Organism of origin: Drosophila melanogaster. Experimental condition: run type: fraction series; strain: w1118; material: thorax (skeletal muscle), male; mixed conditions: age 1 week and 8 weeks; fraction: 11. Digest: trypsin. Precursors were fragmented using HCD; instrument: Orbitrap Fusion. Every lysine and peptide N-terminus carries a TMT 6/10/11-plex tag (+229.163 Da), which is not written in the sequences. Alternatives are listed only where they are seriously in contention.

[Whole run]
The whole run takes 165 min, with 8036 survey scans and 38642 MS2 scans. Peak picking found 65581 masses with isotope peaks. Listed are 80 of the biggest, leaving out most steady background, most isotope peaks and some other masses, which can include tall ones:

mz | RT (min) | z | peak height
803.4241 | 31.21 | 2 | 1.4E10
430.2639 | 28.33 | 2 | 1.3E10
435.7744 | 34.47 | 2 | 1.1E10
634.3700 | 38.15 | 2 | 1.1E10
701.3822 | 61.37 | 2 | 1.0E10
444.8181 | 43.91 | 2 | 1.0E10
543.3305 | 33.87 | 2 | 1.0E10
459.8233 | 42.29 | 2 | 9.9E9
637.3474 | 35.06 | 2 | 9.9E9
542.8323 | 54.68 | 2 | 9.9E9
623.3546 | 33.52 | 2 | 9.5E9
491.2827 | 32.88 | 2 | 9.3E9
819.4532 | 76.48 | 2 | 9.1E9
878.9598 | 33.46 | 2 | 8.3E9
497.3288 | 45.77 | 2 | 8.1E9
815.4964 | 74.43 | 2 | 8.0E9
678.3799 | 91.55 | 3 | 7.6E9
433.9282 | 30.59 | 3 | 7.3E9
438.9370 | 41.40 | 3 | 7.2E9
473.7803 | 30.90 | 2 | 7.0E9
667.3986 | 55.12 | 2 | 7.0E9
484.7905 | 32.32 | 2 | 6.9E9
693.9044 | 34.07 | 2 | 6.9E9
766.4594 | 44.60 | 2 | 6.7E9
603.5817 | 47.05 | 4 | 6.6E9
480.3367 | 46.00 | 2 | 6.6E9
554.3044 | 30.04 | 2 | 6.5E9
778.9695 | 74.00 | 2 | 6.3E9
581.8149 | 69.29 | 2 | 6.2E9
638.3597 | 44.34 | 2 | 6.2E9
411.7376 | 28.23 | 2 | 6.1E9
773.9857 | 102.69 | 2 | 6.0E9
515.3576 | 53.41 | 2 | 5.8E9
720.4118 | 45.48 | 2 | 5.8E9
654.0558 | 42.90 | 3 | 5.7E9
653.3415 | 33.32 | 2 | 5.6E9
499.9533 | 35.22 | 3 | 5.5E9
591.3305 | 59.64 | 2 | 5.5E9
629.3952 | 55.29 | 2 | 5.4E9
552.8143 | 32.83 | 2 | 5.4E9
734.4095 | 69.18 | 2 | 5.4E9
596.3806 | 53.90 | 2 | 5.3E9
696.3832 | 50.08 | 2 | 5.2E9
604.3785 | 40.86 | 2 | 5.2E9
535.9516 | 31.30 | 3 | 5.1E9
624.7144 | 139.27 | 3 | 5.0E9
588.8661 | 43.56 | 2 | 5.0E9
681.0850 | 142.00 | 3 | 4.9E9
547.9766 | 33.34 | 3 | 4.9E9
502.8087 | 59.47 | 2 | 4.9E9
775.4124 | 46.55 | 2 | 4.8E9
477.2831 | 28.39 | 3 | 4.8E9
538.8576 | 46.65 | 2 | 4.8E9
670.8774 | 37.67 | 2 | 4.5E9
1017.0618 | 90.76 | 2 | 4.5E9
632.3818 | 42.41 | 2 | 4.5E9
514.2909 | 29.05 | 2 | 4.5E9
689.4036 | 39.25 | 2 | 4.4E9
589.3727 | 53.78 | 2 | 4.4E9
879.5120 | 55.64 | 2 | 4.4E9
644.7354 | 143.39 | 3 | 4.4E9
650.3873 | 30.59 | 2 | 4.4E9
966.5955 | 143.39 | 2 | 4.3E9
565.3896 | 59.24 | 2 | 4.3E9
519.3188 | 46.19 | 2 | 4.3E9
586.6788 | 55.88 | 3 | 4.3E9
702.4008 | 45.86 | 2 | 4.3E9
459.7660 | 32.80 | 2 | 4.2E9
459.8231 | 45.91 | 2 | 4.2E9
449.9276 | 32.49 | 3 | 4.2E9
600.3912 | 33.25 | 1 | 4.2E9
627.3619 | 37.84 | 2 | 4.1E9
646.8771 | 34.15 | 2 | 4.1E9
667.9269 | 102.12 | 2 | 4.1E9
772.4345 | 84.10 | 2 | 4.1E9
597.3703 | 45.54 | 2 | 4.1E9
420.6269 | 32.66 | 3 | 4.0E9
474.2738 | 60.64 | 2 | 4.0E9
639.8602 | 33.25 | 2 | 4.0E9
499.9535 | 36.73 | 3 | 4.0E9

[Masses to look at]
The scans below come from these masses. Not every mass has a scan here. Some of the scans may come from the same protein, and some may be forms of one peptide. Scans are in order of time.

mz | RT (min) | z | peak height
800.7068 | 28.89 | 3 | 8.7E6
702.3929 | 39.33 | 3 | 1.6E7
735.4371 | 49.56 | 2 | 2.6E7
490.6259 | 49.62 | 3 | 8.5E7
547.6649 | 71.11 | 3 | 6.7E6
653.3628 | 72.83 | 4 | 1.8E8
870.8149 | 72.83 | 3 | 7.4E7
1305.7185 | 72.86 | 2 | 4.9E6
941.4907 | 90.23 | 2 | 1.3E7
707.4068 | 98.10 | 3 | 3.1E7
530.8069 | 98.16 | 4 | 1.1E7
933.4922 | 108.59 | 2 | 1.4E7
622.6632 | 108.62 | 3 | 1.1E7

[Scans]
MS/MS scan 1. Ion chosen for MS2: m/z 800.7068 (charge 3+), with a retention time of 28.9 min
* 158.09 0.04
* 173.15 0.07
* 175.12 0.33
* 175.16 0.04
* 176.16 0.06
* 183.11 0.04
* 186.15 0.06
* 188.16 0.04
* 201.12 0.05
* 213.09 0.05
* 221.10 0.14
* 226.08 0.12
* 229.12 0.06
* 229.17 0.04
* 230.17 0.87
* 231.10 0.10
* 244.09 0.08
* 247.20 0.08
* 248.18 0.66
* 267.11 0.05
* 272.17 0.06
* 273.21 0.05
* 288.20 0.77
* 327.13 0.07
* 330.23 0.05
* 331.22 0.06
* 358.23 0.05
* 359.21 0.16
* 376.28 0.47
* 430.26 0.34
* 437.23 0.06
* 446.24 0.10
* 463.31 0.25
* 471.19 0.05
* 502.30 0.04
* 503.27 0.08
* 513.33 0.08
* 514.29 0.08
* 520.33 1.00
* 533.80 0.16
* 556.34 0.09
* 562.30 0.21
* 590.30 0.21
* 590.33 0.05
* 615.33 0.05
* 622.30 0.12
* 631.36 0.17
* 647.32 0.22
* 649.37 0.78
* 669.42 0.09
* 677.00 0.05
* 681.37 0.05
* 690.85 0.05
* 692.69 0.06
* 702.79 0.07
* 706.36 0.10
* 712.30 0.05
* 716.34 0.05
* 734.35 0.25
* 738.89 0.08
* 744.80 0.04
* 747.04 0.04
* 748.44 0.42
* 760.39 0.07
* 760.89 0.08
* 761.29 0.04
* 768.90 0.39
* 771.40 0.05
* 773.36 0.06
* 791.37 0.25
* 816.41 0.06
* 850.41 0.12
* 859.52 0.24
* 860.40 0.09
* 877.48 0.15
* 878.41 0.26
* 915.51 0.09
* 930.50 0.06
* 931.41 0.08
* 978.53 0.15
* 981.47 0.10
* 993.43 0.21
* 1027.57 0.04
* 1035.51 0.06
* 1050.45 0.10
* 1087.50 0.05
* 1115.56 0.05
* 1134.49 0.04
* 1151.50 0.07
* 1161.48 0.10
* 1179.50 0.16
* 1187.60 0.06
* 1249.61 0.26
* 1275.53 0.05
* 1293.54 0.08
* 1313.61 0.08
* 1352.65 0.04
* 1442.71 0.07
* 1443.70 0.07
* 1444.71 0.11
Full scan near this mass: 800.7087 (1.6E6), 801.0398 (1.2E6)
Peak identities:
mz,ion
376.28,y1 +K
463.31,y2 +S
520.33,y3 +G
649.37,y4 +E
748.44,y5 +V
877.48,y6 +E
978.53,y7 +T
359.21,b1 +E
446.24,b2 +S
503.27,b3 +G
590.30,b4 +S
647.32,b5 +G
734.35,b6 +S
791.37,b7 +G
878.41,b8 +S
993.43,b9 +D
1050.45,b10 +G
1179.50,b11 +E
1293.54,b12 +N
631.36,y4-H2O
716.34,b6-H2O
773.36,b7-H2O
860.40,b8-H2O
1161.48,b11-H2O
1275.53,b12-H2O
331.22,a1
706.36,a6
850.41,a8
1151.50,a11
201.12,int EV-CO
213.09,int ET-H2O
226.08,int EN-H2O
229.12,int EV
231.10,int ET
244.09,int EN
230.17,tag ion
Proposed sequence: ESGSGSGSDGENETEVEGSK (prob. 0.99)
Protein: Nocturnin (cu, A8JQX3)

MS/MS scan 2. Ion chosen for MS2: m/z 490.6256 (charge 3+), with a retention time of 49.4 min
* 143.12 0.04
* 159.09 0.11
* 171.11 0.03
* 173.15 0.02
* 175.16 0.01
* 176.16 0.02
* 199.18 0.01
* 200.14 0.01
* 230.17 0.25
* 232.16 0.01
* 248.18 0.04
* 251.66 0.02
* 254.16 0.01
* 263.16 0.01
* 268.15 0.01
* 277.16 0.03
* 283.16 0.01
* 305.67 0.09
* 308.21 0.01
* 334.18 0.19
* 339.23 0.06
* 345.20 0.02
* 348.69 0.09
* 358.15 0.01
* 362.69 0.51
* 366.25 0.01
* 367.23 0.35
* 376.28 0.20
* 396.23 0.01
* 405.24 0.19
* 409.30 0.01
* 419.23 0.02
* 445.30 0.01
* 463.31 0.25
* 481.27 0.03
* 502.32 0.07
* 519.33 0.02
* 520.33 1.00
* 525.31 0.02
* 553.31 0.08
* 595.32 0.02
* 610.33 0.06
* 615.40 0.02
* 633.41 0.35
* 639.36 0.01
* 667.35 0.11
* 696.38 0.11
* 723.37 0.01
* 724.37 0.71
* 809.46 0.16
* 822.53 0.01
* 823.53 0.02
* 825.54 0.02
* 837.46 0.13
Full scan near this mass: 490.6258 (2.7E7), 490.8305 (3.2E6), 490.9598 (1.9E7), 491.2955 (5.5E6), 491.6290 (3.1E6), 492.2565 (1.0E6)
Peak identities:
mz,ion
376.28,y1 +K
463.31,y2 +S
232.16,y2(2+)
520.33,y3 +G
633.41,y4 +L
367.23,b1 +H
553.31,b2 +W
277.16,b2(2+)
610.33,b3 +G
305.67,b3(2+)
667.35,b4 +G
334.18,b4(2+)
724.37,b5 +G
362.69,b5(2+)
837.46,b6 +I
419.23,b6(2+)
445.30,y2-H2O
502.32,y3-H2O
251.66,y3-H2O(2+)
615.40,y4-H2O
308.21,y4-H2O(2+)
268.15,b2-H2O(2+)
339.23,a1
525.31,a2
639.36,a4
696.38,a5
809.46,a6
143.12,int GI-CO
171.11,int GI
358.15,int WGGG
159.09,imm W
230.17,tag ion
Proposed sequence: HWGGGILGSK (prob. 0.99)
Protein: Large ribosomal subunit protein eL8 (RpL7A, P46223)

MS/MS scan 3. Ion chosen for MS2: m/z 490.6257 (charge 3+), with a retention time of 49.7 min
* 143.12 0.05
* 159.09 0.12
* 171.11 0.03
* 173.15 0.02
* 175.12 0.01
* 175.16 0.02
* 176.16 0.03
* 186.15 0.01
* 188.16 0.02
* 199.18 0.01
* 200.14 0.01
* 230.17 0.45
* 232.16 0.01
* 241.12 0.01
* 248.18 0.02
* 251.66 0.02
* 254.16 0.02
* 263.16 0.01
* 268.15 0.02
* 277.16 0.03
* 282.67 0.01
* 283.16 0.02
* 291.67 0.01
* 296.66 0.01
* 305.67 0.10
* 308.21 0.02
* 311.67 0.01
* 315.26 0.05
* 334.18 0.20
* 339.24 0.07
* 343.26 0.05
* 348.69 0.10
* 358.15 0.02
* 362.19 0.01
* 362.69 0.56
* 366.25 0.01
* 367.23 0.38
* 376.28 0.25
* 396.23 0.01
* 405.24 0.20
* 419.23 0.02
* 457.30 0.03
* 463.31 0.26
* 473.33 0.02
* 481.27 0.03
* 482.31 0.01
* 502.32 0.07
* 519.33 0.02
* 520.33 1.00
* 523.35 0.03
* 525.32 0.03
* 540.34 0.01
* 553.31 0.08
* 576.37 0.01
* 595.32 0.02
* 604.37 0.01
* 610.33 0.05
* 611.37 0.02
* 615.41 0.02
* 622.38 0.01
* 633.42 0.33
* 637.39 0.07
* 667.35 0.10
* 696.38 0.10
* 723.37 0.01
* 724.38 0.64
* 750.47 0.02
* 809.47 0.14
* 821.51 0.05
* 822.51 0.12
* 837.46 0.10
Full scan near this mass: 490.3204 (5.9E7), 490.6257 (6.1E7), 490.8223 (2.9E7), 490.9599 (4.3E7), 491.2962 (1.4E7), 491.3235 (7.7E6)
The same precursor as scan 2 and at about the same time. Recurring here: scan 2's b5(2+), b6, b6(2+), y1, y2, y2(2+), y3 and y4.
Peak identities:
mz,ion
376.28,y1 +K
463.31,y2 +S
232.16,y2(2+)
520.33,y3 +G
633.42,y4 +L
367.23,b1 +H
553.31,b2 +W
277.16,b2(2+)
610.33,b3 +G
305.67,b3(2+)
667.35,b4 +G
334.18,b4(2+)
724.38,b5 +G
362.69,b5(2+)
837.46,b6 +I
419.23,b6(2+)
502.32,y3-H2O
251.66,y3-H2O(2+)
615.41,y4-H2O
308.21,y4-H2O(2+)
268.15,b2-H2O(2+)
296.66,b3-H2O(2+)
339.24,a1
525.32,a2
696.38,a5
809.47,a6
143.12,int GI-CO
171.11,int GI
358.15,int WGGG
159.09,imm W
230.17,tag ion
Proposed sequence: HWGGGILGSK (prob. 0.99)
Protein: Large ribosomal subunit protein eL8 (RpL7A, P46223)

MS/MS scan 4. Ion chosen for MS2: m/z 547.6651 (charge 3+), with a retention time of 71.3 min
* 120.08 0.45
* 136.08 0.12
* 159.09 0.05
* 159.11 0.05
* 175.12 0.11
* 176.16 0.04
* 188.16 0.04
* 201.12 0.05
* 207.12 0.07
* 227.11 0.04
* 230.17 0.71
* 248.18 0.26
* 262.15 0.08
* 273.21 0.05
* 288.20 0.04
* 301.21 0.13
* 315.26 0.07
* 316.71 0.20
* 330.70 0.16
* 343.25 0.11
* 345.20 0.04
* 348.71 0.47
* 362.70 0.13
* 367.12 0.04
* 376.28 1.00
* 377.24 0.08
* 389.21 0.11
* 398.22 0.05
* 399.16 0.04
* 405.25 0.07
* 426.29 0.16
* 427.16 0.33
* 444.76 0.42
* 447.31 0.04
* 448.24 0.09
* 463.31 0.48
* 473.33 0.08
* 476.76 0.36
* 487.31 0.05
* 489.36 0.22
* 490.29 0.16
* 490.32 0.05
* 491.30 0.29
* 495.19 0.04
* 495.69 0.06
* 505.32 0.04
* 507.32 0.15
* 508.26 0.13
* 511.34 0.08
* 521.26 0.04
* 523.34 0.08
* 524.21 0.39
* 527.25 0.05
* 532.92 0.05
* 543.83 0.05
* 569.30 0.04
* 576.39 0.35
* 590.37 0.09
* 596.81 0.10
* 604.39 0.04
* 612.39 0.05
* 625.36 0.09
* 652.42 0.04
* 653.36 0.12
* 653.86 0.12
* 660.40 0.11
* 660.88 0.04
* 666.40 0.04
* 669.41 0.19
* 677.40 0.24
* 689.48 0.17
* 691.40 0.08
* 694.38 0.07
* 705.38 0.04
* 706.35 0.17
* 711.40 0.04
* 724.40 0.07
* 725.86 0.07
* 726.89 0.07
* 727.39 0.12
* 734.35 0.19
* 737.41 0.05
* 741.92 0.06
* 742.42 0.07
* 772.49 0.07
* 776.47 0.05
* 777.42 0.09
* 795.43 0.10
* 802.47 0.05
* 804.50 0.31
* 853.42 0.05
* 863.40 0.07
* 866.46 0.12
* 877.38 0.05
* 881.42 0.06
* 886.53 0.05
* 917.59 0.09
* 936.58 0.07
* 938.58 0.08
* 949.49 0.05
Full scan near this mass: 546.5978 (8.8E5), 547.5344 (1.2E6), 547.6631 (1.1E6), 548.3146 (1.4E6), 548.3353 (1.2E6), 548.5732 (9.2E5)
Peak identities:
mz,ion
376.28,y1 +K
463.31,y2 +S
576.39,y3 +I
689.48,y4 +I
804.50,y5 +D
917.59,y6 +I
343.25,b1 +L
490.29,b2 +M[Oxidation]
724.40,b4 +PH
362.70,b4(2+)
476.76,b6(2+) +ID
426.29,b2-CH4SO
523.34,b3-CH4SO
660.40,b4-CH4SO
315.26,a1
230.17,tag ion
Proposed sequence: LM[Oxidation]PHIDIISK (prob. 0.99)
Protein: CAP, isoform R (CAP, Q966V0)

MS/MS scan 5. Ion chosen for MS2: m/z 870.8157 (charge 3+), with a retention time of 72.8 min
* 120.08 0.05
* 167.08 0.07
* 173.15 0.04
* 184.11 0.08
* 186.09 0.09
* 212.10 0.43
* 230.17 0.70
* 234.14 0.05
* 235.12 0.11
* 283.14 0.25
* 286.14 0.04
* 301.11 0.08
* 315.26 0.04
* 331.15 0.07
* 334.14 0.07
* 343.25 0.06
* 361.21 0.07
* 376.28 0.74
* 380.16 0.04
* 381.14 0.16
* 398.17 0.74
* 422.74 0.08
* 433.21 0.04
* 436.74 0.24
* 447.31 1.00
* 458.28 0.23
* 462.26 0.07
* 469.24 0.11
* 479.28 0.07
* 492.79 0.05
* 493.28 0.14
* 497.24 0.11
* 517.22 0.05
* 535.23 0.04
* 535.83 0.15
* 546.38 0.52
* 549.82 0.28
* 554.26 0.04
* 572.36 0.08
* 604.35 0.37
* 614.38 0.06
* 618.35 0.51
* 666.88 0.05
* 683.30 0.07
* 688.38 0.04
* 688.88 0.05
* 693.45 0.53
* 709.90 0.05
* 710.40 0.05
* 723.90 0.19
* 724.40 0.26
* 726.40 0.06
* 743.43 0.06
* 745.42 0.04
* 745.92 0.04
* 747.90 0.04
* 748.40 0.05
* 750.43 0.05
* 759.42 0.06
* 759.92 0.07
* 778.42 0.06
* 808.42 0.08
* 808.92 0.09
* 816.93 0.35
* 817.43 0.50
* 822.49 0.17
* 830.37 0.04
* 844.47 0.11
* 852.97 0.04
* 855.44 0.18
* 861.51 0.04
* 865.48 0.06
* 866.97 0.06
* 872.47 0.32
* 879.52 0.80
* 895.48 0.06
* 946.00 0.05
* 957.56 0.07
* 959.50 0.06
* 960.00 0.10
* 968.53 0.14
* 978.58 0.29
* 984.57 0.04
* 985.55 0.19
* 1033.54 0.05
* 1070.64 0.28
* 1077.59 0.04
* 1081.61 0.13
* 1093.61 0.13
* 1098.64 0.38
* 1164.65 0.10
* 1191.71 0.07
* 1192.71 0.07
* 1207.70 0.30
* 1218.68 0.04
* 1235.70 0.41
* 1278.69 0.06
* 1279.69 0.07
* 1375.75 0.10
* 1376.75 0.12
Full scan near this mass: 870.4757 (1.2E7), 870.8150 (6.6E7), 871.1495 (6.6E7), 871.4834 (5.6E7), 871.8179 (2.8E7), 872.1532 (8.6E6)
Peak identities:
mz,ion
376.28,y1 +K
447.31,y2 +A
546.38,y3 +V
693.45,y4 +F
822.49,y5 +E
879.52,y6 +G
978.58,y7 +V
1093.61,y8 +D
1164.65,y9 +A
1278.69,y10 +N
1375.75,y11 +P
688.38,y11(2+)
343.25,b1 +L
458.28,b2 +D
614.38,b3 +R
743.43,b4 +E
872.47,b5 +E
436.74,b5(2+)
985.55,b6 +I
493.28,b6(2+)
1098.64,b7 +L
549.82,b7(2+)
1235.70,b8 +H
618.35,b8(2+)
666.88,b9(2+) +P
723.90,b10(2+) +N
759.42,b11(2+) +A
816.93,b12(2+) +D
959.50,b15(2+) +VGE
861.51,y6-H2O
747.90,y12-H2O(2+)
726.40,b4-NH3
855.44,b5-NH3
968.53,b6-NH3
1081.61,b7-NH3
1218.68,b8-NH3
808.42,b12-NH3(2+)
315.26,a1
844.47,a5
957.56,a6
1070.64,a7
1207.70,a8
184.11,int PN-CO
186.09,int NA
212.10,int PN
235.12,int HP
283.14,int PNA
286.14,int ADV
301.11,int NAD
334.14,int GEF
398.17,int PNAD
433.21,int VGEF
497.24,int PNADV
554.26,int PNADVG
120.08,imm F
230.17,tag ion
688.88,y11(2+) isotope
724.40,b10(2+) isotope
748.40,y12-H2O(2+) isotope
759.92,b11(2+) isotope
808.92,b12-NH3(2+) isotope
817.43,b12(2+) isotope
960.00,b15(2+) isotope
1279.69,y10 isotope
1376.75,y11 isotope
Proposed sequence: LDREEILHPNADVGEFVAK (prob. 0.99)
Protein: Nocturnin (cu, A8JQX3)

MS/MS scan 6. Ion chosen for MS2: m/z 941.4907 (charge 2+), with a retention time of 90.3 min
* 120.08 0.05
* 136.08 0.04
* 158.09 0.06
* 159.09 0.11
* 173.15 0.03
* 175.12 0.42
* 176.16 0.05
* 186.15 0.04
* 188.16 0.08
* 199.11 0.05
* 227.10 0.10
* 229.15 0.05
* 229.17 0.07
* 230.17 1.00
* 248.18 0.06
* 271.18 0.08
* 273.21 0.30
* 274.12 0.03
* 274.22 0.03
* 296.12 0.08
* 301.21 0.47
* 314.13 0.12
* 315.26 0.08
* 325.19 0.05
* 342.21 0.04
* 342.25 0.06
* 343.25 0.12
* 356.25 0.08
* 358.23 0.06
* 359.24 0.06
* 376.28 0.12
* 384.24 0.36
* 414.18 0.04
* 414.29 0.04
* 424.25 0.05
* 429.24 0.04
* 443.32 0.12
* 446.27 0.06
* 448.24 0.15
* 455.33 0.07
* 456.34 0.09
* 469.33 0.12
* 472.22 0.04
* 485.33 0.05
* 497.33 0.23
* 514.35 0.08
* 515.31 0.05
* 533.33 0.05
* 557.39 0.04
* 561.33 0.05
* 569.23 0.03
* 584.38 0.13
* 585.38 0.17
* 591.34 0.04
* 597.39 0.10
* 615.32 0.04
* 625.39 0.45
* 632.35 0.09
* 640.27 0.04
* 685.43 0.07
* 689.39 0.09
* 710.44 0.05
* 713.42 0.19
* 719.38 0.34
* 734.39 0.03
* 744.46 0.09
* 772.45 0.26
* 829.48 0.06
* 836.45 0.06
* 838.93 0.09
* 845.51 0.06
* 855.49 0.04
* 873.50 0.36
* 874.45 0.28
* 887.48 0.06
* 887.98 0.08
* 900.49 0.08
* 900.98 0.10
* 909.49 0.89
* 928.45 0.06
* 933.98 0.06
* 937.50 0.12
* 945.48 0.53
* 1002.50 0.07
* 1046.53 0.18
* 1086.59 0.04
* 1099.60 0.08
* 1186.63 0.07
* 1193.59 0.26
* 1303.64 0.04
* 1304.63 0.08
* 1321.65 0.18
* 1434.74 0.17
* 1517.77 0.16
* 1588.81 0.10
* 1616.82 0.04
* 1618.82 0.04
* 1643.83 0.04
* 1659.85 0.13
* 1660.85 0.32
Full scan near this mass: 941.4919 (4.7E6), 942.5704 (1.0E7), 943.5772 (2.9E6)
Peak identities:
mz,ion
175.12,y1 +R
359.24,y3 +AI
446.27,y4 +S
632.35,y5 +W
719.38,y6 +S
945.48,y8 +PE
1046.53,y9 +T
1193.59,y10 +F
1321.65,y11 +Q
1434.74,y12 +L
301.21,b1 +A
448.24,b2 +M[Oxidation]
561.33,b3 +L
689.39,b4 +Q
836.45,b5 +F
937.50,b6 +T
158.09,y1-NH3
271.18,y2-NH3
342.21,y3-NH3
429.24,y4-NH3
615.32,y5-NH3
928.45,y8-NH3
1303.64,y11-H2O
1304.63,y11-NH3
1517.77,y13-CH4SO
384.24,b2-CH4SO
497.33,b3-CH4SO
625.39,b4-CH4SO
772.45,b5-CH4SO
873.50,b6-CH4SO
1099.60,b8-CH4SO
1186.63,b9-CH4SO
273.21,a1
533.33,a3
909.49,precursor-CH4SO(2+)
296.12,int PES-H2O
314.13,int PES
120.08,imm F
159.09,imm W
230.17,tag ion
Proposed sequence: AM[Oxidation]LQFTPESWSAIR (prob. 0.99)
Protein: Phosphatidylserine synthase (Pss, Q9VPD3)

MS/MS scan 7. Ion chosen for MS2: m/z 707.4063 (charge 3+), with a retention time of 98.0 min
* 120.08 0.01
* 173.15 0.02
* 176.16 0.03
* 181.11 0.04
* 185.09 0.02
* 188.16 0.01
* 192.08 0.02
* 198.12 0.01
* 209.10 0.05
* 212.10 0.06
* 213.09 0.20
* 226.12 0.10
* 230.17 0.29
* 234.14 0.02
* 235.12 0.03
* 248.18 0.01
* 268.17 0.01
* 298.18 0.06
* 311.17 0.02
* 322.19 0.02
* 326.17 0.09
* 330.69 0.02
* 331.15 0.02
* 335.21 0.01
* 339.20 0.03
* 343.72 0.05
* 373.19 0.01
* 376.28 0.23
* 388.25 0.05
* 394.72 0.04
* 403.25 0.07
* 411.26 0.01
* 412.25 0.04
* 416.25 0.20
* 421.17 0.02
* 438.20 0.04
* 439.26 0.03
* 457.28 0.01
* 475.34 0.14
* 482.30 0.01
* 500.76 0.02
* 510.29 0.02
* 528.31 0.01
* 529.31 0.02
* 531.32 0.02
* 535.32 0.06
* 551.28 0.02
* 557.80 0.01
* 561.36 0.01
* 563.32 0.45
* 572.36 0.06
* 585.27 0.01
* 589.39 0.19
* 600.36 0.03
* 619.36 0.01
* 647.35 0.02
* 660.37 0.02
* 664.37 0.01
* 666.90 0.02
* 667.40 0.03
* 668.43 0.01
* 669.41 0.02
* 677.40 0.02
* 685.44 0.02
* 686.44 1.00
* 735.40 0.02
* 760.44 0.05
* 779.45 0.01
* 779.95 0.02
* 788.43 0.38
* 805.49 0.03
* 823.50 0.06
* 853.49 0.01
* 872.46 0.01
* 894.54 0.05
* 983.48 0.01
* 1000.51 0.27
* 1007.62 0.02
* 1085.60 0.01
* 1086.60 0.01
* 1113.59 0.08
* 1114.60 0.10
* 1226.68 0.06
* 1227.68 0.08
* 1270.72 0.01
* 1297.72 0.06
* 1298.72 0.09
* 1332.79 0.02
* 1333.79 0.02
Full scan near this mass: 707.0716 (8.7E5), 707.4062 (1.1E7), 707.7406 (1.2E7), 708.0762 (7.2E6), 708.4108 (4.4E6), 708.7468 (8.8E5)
Peak identities:
mz,ion
376.28,y1 +K
475.34,y2 +V
589.39,y3 +N
686.44,y4 +P
343.72,y4(2+)
823.50,y5 +H
412.25,y5(2+)
894.54,y6 +A
1007.62,y7 +L
1332.79,y10 +PDI
666.90,y10(2+)
779.45,y12(2+) +PQ
416.25,b1 +W
563.32,b2 +F
660.37,b3 +P
788.43,b4 +Q
1000.51,b6 +PD
1113.59,b7 +I
1226.68,b8 +L
1297.72,b9 +A
572.36,y3-NH3
668.43,y4-H2O
669.41,y4-NH3
335.21,y4-NH3(2+)
439.26,y6-NH3(2+)
983.48,b6-NH3
388.25,a1
535.32,a2
760.44,a4
1085.60,a7
181.11,int AH-CO
185.09,int PD-CO
198.12,int PQ-CO
209.10,int AH
212.10,int PN
213.09,int PD
226.12,int PQ
235.12,int HP
311.17,int PNV
322.19,int LAH
326.17,int PDI
373.19,int FPQ
438.20,int PQPD
510.29,int PDILA
551.28,int PQPDI
647.35,int PDILAH
664.37,int PQPDIL
120.08,imm F
230.17,tag ion
667.40,y10(2+) isotope
779.95,y12(2+) isotope
1086.60,a7 isotope
1114.60,b7 isotope
1227.68,b8 isotope
1298.72,b9 isotope
1333.79,y10 isotope
Proposed sequence: WFPQPDILAHPNVK (prob. 0.99)
Protein: UDP-glycosyltransferase (Ugt35A1, Q9XYN4)

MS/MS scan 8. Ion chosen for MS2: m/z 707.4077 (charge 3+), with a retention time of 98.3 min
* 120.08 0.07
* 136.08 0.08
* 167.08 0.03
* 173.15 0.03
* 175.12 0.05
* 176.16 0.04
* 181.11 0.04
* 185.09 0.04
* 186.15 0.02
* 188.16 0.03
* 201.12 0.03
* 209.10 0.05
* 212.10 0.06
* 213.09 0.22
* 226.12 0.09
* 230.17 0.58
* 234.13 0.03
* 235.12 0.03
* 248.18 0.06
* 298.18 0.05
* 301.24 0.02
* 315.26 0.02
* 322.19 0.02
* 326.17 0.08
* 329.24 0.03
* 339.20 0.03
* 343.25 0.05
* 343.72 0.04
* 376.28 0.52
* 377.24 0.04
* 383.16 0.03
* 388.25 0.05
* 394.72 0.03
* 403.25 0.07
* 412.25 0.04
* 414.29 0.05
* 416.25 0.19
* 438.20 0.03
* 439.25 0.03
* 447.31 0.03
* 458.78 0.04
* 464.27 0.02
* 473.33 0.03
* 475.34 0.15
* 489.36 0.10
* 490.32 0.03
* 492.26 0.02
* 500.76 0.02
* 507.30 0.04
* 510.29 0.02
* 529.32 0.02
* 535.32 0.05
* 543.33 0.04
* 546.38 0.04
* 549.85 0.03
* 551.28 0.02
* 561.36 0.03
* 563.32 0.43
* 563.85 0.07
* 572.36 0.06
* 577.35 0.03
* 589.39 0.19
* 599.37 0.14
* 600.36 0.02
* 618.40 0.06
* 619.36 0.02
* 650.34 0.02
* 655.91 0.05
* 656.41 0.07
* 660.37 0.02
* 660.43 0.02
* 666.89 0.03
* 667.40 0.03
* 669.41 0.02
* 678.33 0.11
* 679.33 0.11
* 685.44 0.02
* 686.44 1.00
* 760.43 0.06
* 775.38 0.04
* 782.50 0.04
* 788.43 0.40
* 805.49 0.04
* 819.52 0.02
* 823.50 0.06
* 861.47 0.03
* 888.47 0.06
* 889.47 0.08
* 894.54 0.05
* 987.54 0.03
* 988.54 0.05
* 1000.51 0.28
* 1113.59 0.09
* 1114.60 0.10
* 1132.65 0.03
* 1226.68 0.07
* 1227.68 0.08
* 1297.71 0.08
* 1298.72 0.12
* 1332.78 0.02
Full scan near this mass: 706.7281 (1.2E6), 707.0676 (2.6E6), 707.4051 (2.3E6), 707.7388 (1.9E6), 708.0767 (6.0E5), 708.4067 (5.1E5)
The same precursor as scan 7 and at about the same time. The peaks in common include that scan's y3, y4, y4(2+), y5, y5(2+), y6, y10 and y10(2+).
Peak identities:
mz,ion
376.28,y1 +K
475.34,y2 +V
589.39,y3 +N
686.44,y4 +P
343.72,y4(2+)
823.50,y5 +H
412.25,y5(2+)
894.54,y6 +A
1332.78,y10
666.89,y10(2+)
416.25,b1 +W
563.32,b2 +F
660.37,b3 +P
788.43,b4 +Q
1000.51,b6 +PD
1113.59,b7 +I
1226.68,b8 +L
1297.71,b9 +A
572.36,y3-NH3
669.41,y4-NH3
439.25,y6-NH3(2+)
388.25,a1
535.32,a2
760.43,a4
181.11,int AH-CO
185.09,int PD-CO
209.10,int AH
212.10,int PN
213.09,int PD
226.12,int PQ
235.12,int HP
322.19,int LAH
326.17,int PDI
438.20,int PQPD
510.29,int PDILA
551.28,int PQPDI
120.08,imm F
230.17,tag ion
667.40,y10(2+) isotope
1114.60,b7 isotope
1227.68,b8 isotope
Proposed sequence: WFPQPDILAHPNVK (prob. 0.99)
Protein: UDP-glycosyltransferase (Ugt35A1, Q9XYN4)

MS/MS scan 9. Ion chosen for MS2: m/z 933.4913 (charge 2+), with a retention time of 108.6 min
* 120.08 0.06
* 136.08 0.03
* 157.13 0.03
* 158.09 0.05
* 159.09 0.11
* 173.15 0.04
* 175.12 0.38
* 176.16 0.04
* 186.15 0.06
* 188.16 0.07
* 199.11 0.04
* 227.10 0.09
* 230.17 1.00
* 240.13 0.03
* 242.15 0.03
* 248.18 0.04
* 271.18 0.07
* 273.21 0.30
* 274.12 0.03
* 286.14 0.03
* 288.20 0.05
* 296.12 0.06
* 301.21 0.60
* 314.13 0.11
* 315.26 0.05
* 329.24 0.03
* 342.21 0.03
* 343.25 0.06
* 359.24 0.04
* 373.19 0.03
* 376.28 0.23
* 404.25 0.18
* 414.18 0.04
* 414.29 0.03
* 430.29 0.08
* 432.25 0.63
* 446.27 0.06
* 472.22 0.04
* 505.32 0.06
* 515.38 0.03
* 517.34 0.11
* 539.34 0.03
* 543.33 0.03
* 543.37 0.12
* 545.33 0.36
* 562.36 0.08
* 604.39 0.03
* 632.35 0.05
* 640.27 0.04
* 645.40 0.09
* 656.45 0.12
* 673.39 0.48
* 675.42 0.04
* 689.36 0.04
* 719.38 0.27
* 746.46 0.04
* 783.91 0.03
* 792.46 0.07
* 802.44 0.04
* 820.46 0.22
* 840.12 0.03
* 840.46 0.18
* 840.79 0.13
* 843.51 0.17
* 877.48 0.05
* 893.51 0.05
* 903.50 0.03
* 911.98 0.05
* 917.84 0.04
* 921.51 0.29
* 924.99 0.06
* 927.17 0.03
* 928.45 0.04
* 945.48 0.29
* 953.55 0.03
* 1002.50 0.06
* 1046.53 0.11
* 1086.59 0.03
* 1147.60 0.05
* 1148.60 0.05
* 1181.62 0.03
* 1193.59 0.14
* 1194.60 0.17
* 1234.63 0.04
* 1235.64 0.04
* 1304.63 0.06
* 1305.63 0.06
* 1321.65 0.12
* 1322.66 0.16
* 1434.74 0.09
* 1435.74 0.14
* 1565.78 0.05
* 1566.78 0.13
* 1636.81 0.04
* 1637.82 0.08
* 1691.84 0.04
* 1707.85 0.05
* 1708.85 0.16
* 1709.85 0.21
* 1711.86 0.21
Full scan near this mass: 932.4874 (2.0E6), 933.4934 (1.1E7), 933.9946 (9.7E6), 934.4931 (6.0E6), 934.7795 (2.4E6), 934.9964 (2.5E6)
Against scan 6, the neutral mass is about 16.00 Da lighter. Recurring here: that scan's y4, y5, y6, y8, y9, y10, y11 and y12. Moved by the same mass: that scan's b2 to 432.25, b3 to 545.33, b4 to 673.39, b5 to 820.46, b6 to 921.51.
Peak identities:
mz,ion
175.12,y1 +R
288.20,y2 +I
359.24,y3 +A
446.27,y4 +S
632.35,y5 +W
719.38,y6 +S
945.48,y8 +PE
1046.53,y9 +T
1193.59,y10 +F
1321.65,y11 +Q
1434.74,y12 +L
1565.78,y13 +M
301.21,b1 +A
432.25,b2 +M
545.33,b3 +L
673.39,b4 +Q
820.46,b5 +F
921.51,b6 +T
1147.60,b8 +PE
1234.63,b9 +S
158.09,y1-NH3
271.18,y2-NH3
342.21,y3-NH3
928.45,y8-NH3
1304.63,y11-NH3
802.44,b5-H2O
903.50,b6-H2O
273.21,a1
404.25,a2
517.34,a3
645.40,a4
792.46,a5
893.51,a6
924.99,precursor-NH3(2+)
199.11,int TP
227.10,int PE
242.15,int LQ
274.12,int SW
296.12,int PES-H2O
314.13,int PES
373.19,int MLQ
120.08,imm F
159.09,imm W
230.17,tag ion
1148.60,b8 isotope
1194.60,y10 isotope
1235.64,b9 isotope
1305.63,y11-NH3 isotope
1322.66,y11 isotope
1435.74,y12 isotope
Proposed sequence: AMLQFTPESWSAIR (prob. 0.99)
Protein: Phosphatidylserine synthase (Pss, Q9VPD3)

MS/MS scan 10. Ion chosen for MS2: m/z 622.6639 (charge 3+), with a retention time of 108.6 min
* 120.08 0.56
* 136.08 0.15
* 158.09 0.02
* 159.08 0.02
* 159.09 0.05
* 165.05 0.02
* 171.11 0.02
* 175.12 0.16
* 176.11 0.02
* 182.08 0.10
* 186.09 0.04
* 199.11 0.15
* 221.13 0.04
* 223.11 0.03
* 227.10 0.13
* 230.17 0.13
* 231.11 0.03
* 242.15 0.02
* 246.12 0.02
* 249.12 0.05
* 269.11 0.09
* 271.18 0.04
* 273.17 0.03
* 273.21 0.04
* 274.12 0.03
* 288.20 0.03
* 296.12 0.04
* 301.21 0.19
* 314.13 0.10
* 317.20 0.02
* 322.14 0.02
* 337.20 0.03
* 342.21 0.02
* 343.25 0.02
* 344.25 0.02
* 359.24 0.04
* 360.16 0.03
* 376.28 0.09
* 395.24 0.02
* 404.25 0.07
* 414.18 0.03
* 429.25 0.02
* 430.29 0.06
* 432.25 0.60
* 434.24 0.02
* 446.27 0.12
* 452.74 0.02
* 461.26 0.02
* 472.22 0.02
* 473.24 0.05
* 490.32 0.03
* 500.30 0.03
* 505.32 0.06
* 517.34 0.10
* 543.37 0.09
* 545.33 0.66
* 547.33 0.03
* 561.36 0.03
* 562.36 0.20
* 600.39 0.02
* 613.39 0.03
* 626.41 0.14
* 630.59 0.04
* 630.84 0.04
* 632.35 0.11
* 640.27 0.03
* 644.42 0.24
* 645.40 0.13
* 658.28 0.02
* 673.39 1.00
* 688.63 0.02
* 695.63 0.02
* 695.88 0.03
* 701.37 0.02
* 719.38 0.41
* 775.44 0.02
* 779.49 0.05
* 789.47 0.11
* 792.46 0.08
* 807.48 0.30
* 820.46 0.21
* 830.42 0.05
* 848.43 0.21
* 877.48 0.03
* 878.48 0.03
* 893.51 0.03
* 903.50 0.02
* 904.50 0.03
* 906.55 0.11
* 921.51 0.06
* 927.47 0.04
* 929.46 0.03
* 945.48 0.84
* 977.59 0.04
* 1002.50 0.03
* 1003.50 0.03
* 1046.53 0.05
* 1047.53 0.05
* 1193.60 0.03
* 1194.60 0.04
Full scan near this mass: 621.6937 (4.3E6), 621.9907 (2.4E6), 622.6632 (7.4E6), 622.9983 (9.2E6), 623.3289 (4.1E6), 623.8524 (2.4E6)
Same neutral mass as scan 9, in a different charge state and at about the same time. Recurring here: scan 9's y2, y3, y4, y5, y6, y8, y9 and y10.
Peak identities:
mz,ion
175.12,y1 +R
288.20,y2 +I
359.24,y3 +A
446.27,y4 +S
632.35,y5 +W
719.38,y6 +S
848.43,y7 +E
945.48,y8 +P
473.24,y8(2+)
1046.53,y9 +T
1193.60,y10 +F
301.21,b1 +A
432.25,b2 +M
545.33,b3 +L
673.39,b4 +Q
820.46,b5 +F
921.51,b6 +T
158.09,y1-NH3
271.18,y2-NH3
342.21,y3-NH3
429.25,y4-NH3
701.37,y6-H2O
830.42,y7-H2O
927.47,y8-H2O
903.50,b6-H2O
273.21,a1
404.25,a2
517.34,a3
645.40,a4
792.46,a5
893.51,a6
159.08,int SA
171.11,int TP-CO
199.11,int TP
221.13,int FT-CO
227.10,int PE
231.11,int FT-H2O
242.15,int LQ
246.12,int SW-CO
249.12,int FT
274.12,int SW
296.12,int PES-H2O
314.13,int PES
658.28,int PESWSA
120.08,imm F
159.09,imm W
230.17,tag ion
1047.53,y9 isotope
Proposed sequence: AMLQFTPESWSAIR (prob. 0.99)
Protein: Phosphatidylserine synthase (Pss, Q9VPD3)

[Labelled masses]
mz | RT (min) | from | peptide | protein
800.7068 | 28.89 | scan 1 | ESGSGSGSDGENETEVEGSK | cu
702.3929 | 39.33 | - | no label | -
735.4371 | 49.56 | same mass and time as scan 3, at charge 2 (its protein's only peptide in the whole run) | HWGGGILGSK | RpL7A (rests on one peptide)
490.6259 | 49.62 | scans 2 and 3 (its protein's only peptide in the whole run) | HWGGGILGSK | RpL7A (rests on one peptide)
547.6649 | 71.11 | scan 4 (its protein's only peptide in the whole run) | LM[Oxidation]PHIDIISK | CAP (rests on one peptide)
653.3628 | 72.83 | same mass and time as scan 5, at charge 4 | LDREEILHPNADVGEFVAK | cu
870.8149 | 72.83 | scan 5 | LDREEILHPNADVGEFVAK | cu
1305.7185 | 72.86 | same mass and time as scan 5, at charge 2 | LDREEILHPNADVGEFVAK | cu
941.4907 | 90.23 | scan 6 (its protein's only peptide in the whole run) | AM[Oxidation]LQFTPESWSAIR | Pss (rests on one peptide)
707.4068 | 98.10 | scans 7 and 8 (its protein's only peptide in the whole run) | WFPQPDILAHPNVK | Ugt35A1 (rests on one peptide)
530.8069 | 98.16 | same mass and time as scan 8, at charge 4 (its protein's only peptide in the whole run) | WFPQPDILAHPNVK | Ugt35A1 (rests on one peptide)
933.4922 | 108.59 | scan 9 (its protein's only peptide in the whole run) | AMLQFTPESWSAIR | Pss (rests on one peptide)
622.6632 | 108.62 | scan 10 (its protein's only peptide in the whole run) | AMLQFTPESWSAIR | Pss (rests on one peptide)

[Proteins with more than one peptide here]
- Scans 1 and 5: 2 peptides of Nocturnin (cu, A8JQX3). These scans cover residues 521-539 and 618-637 of its 642 residues.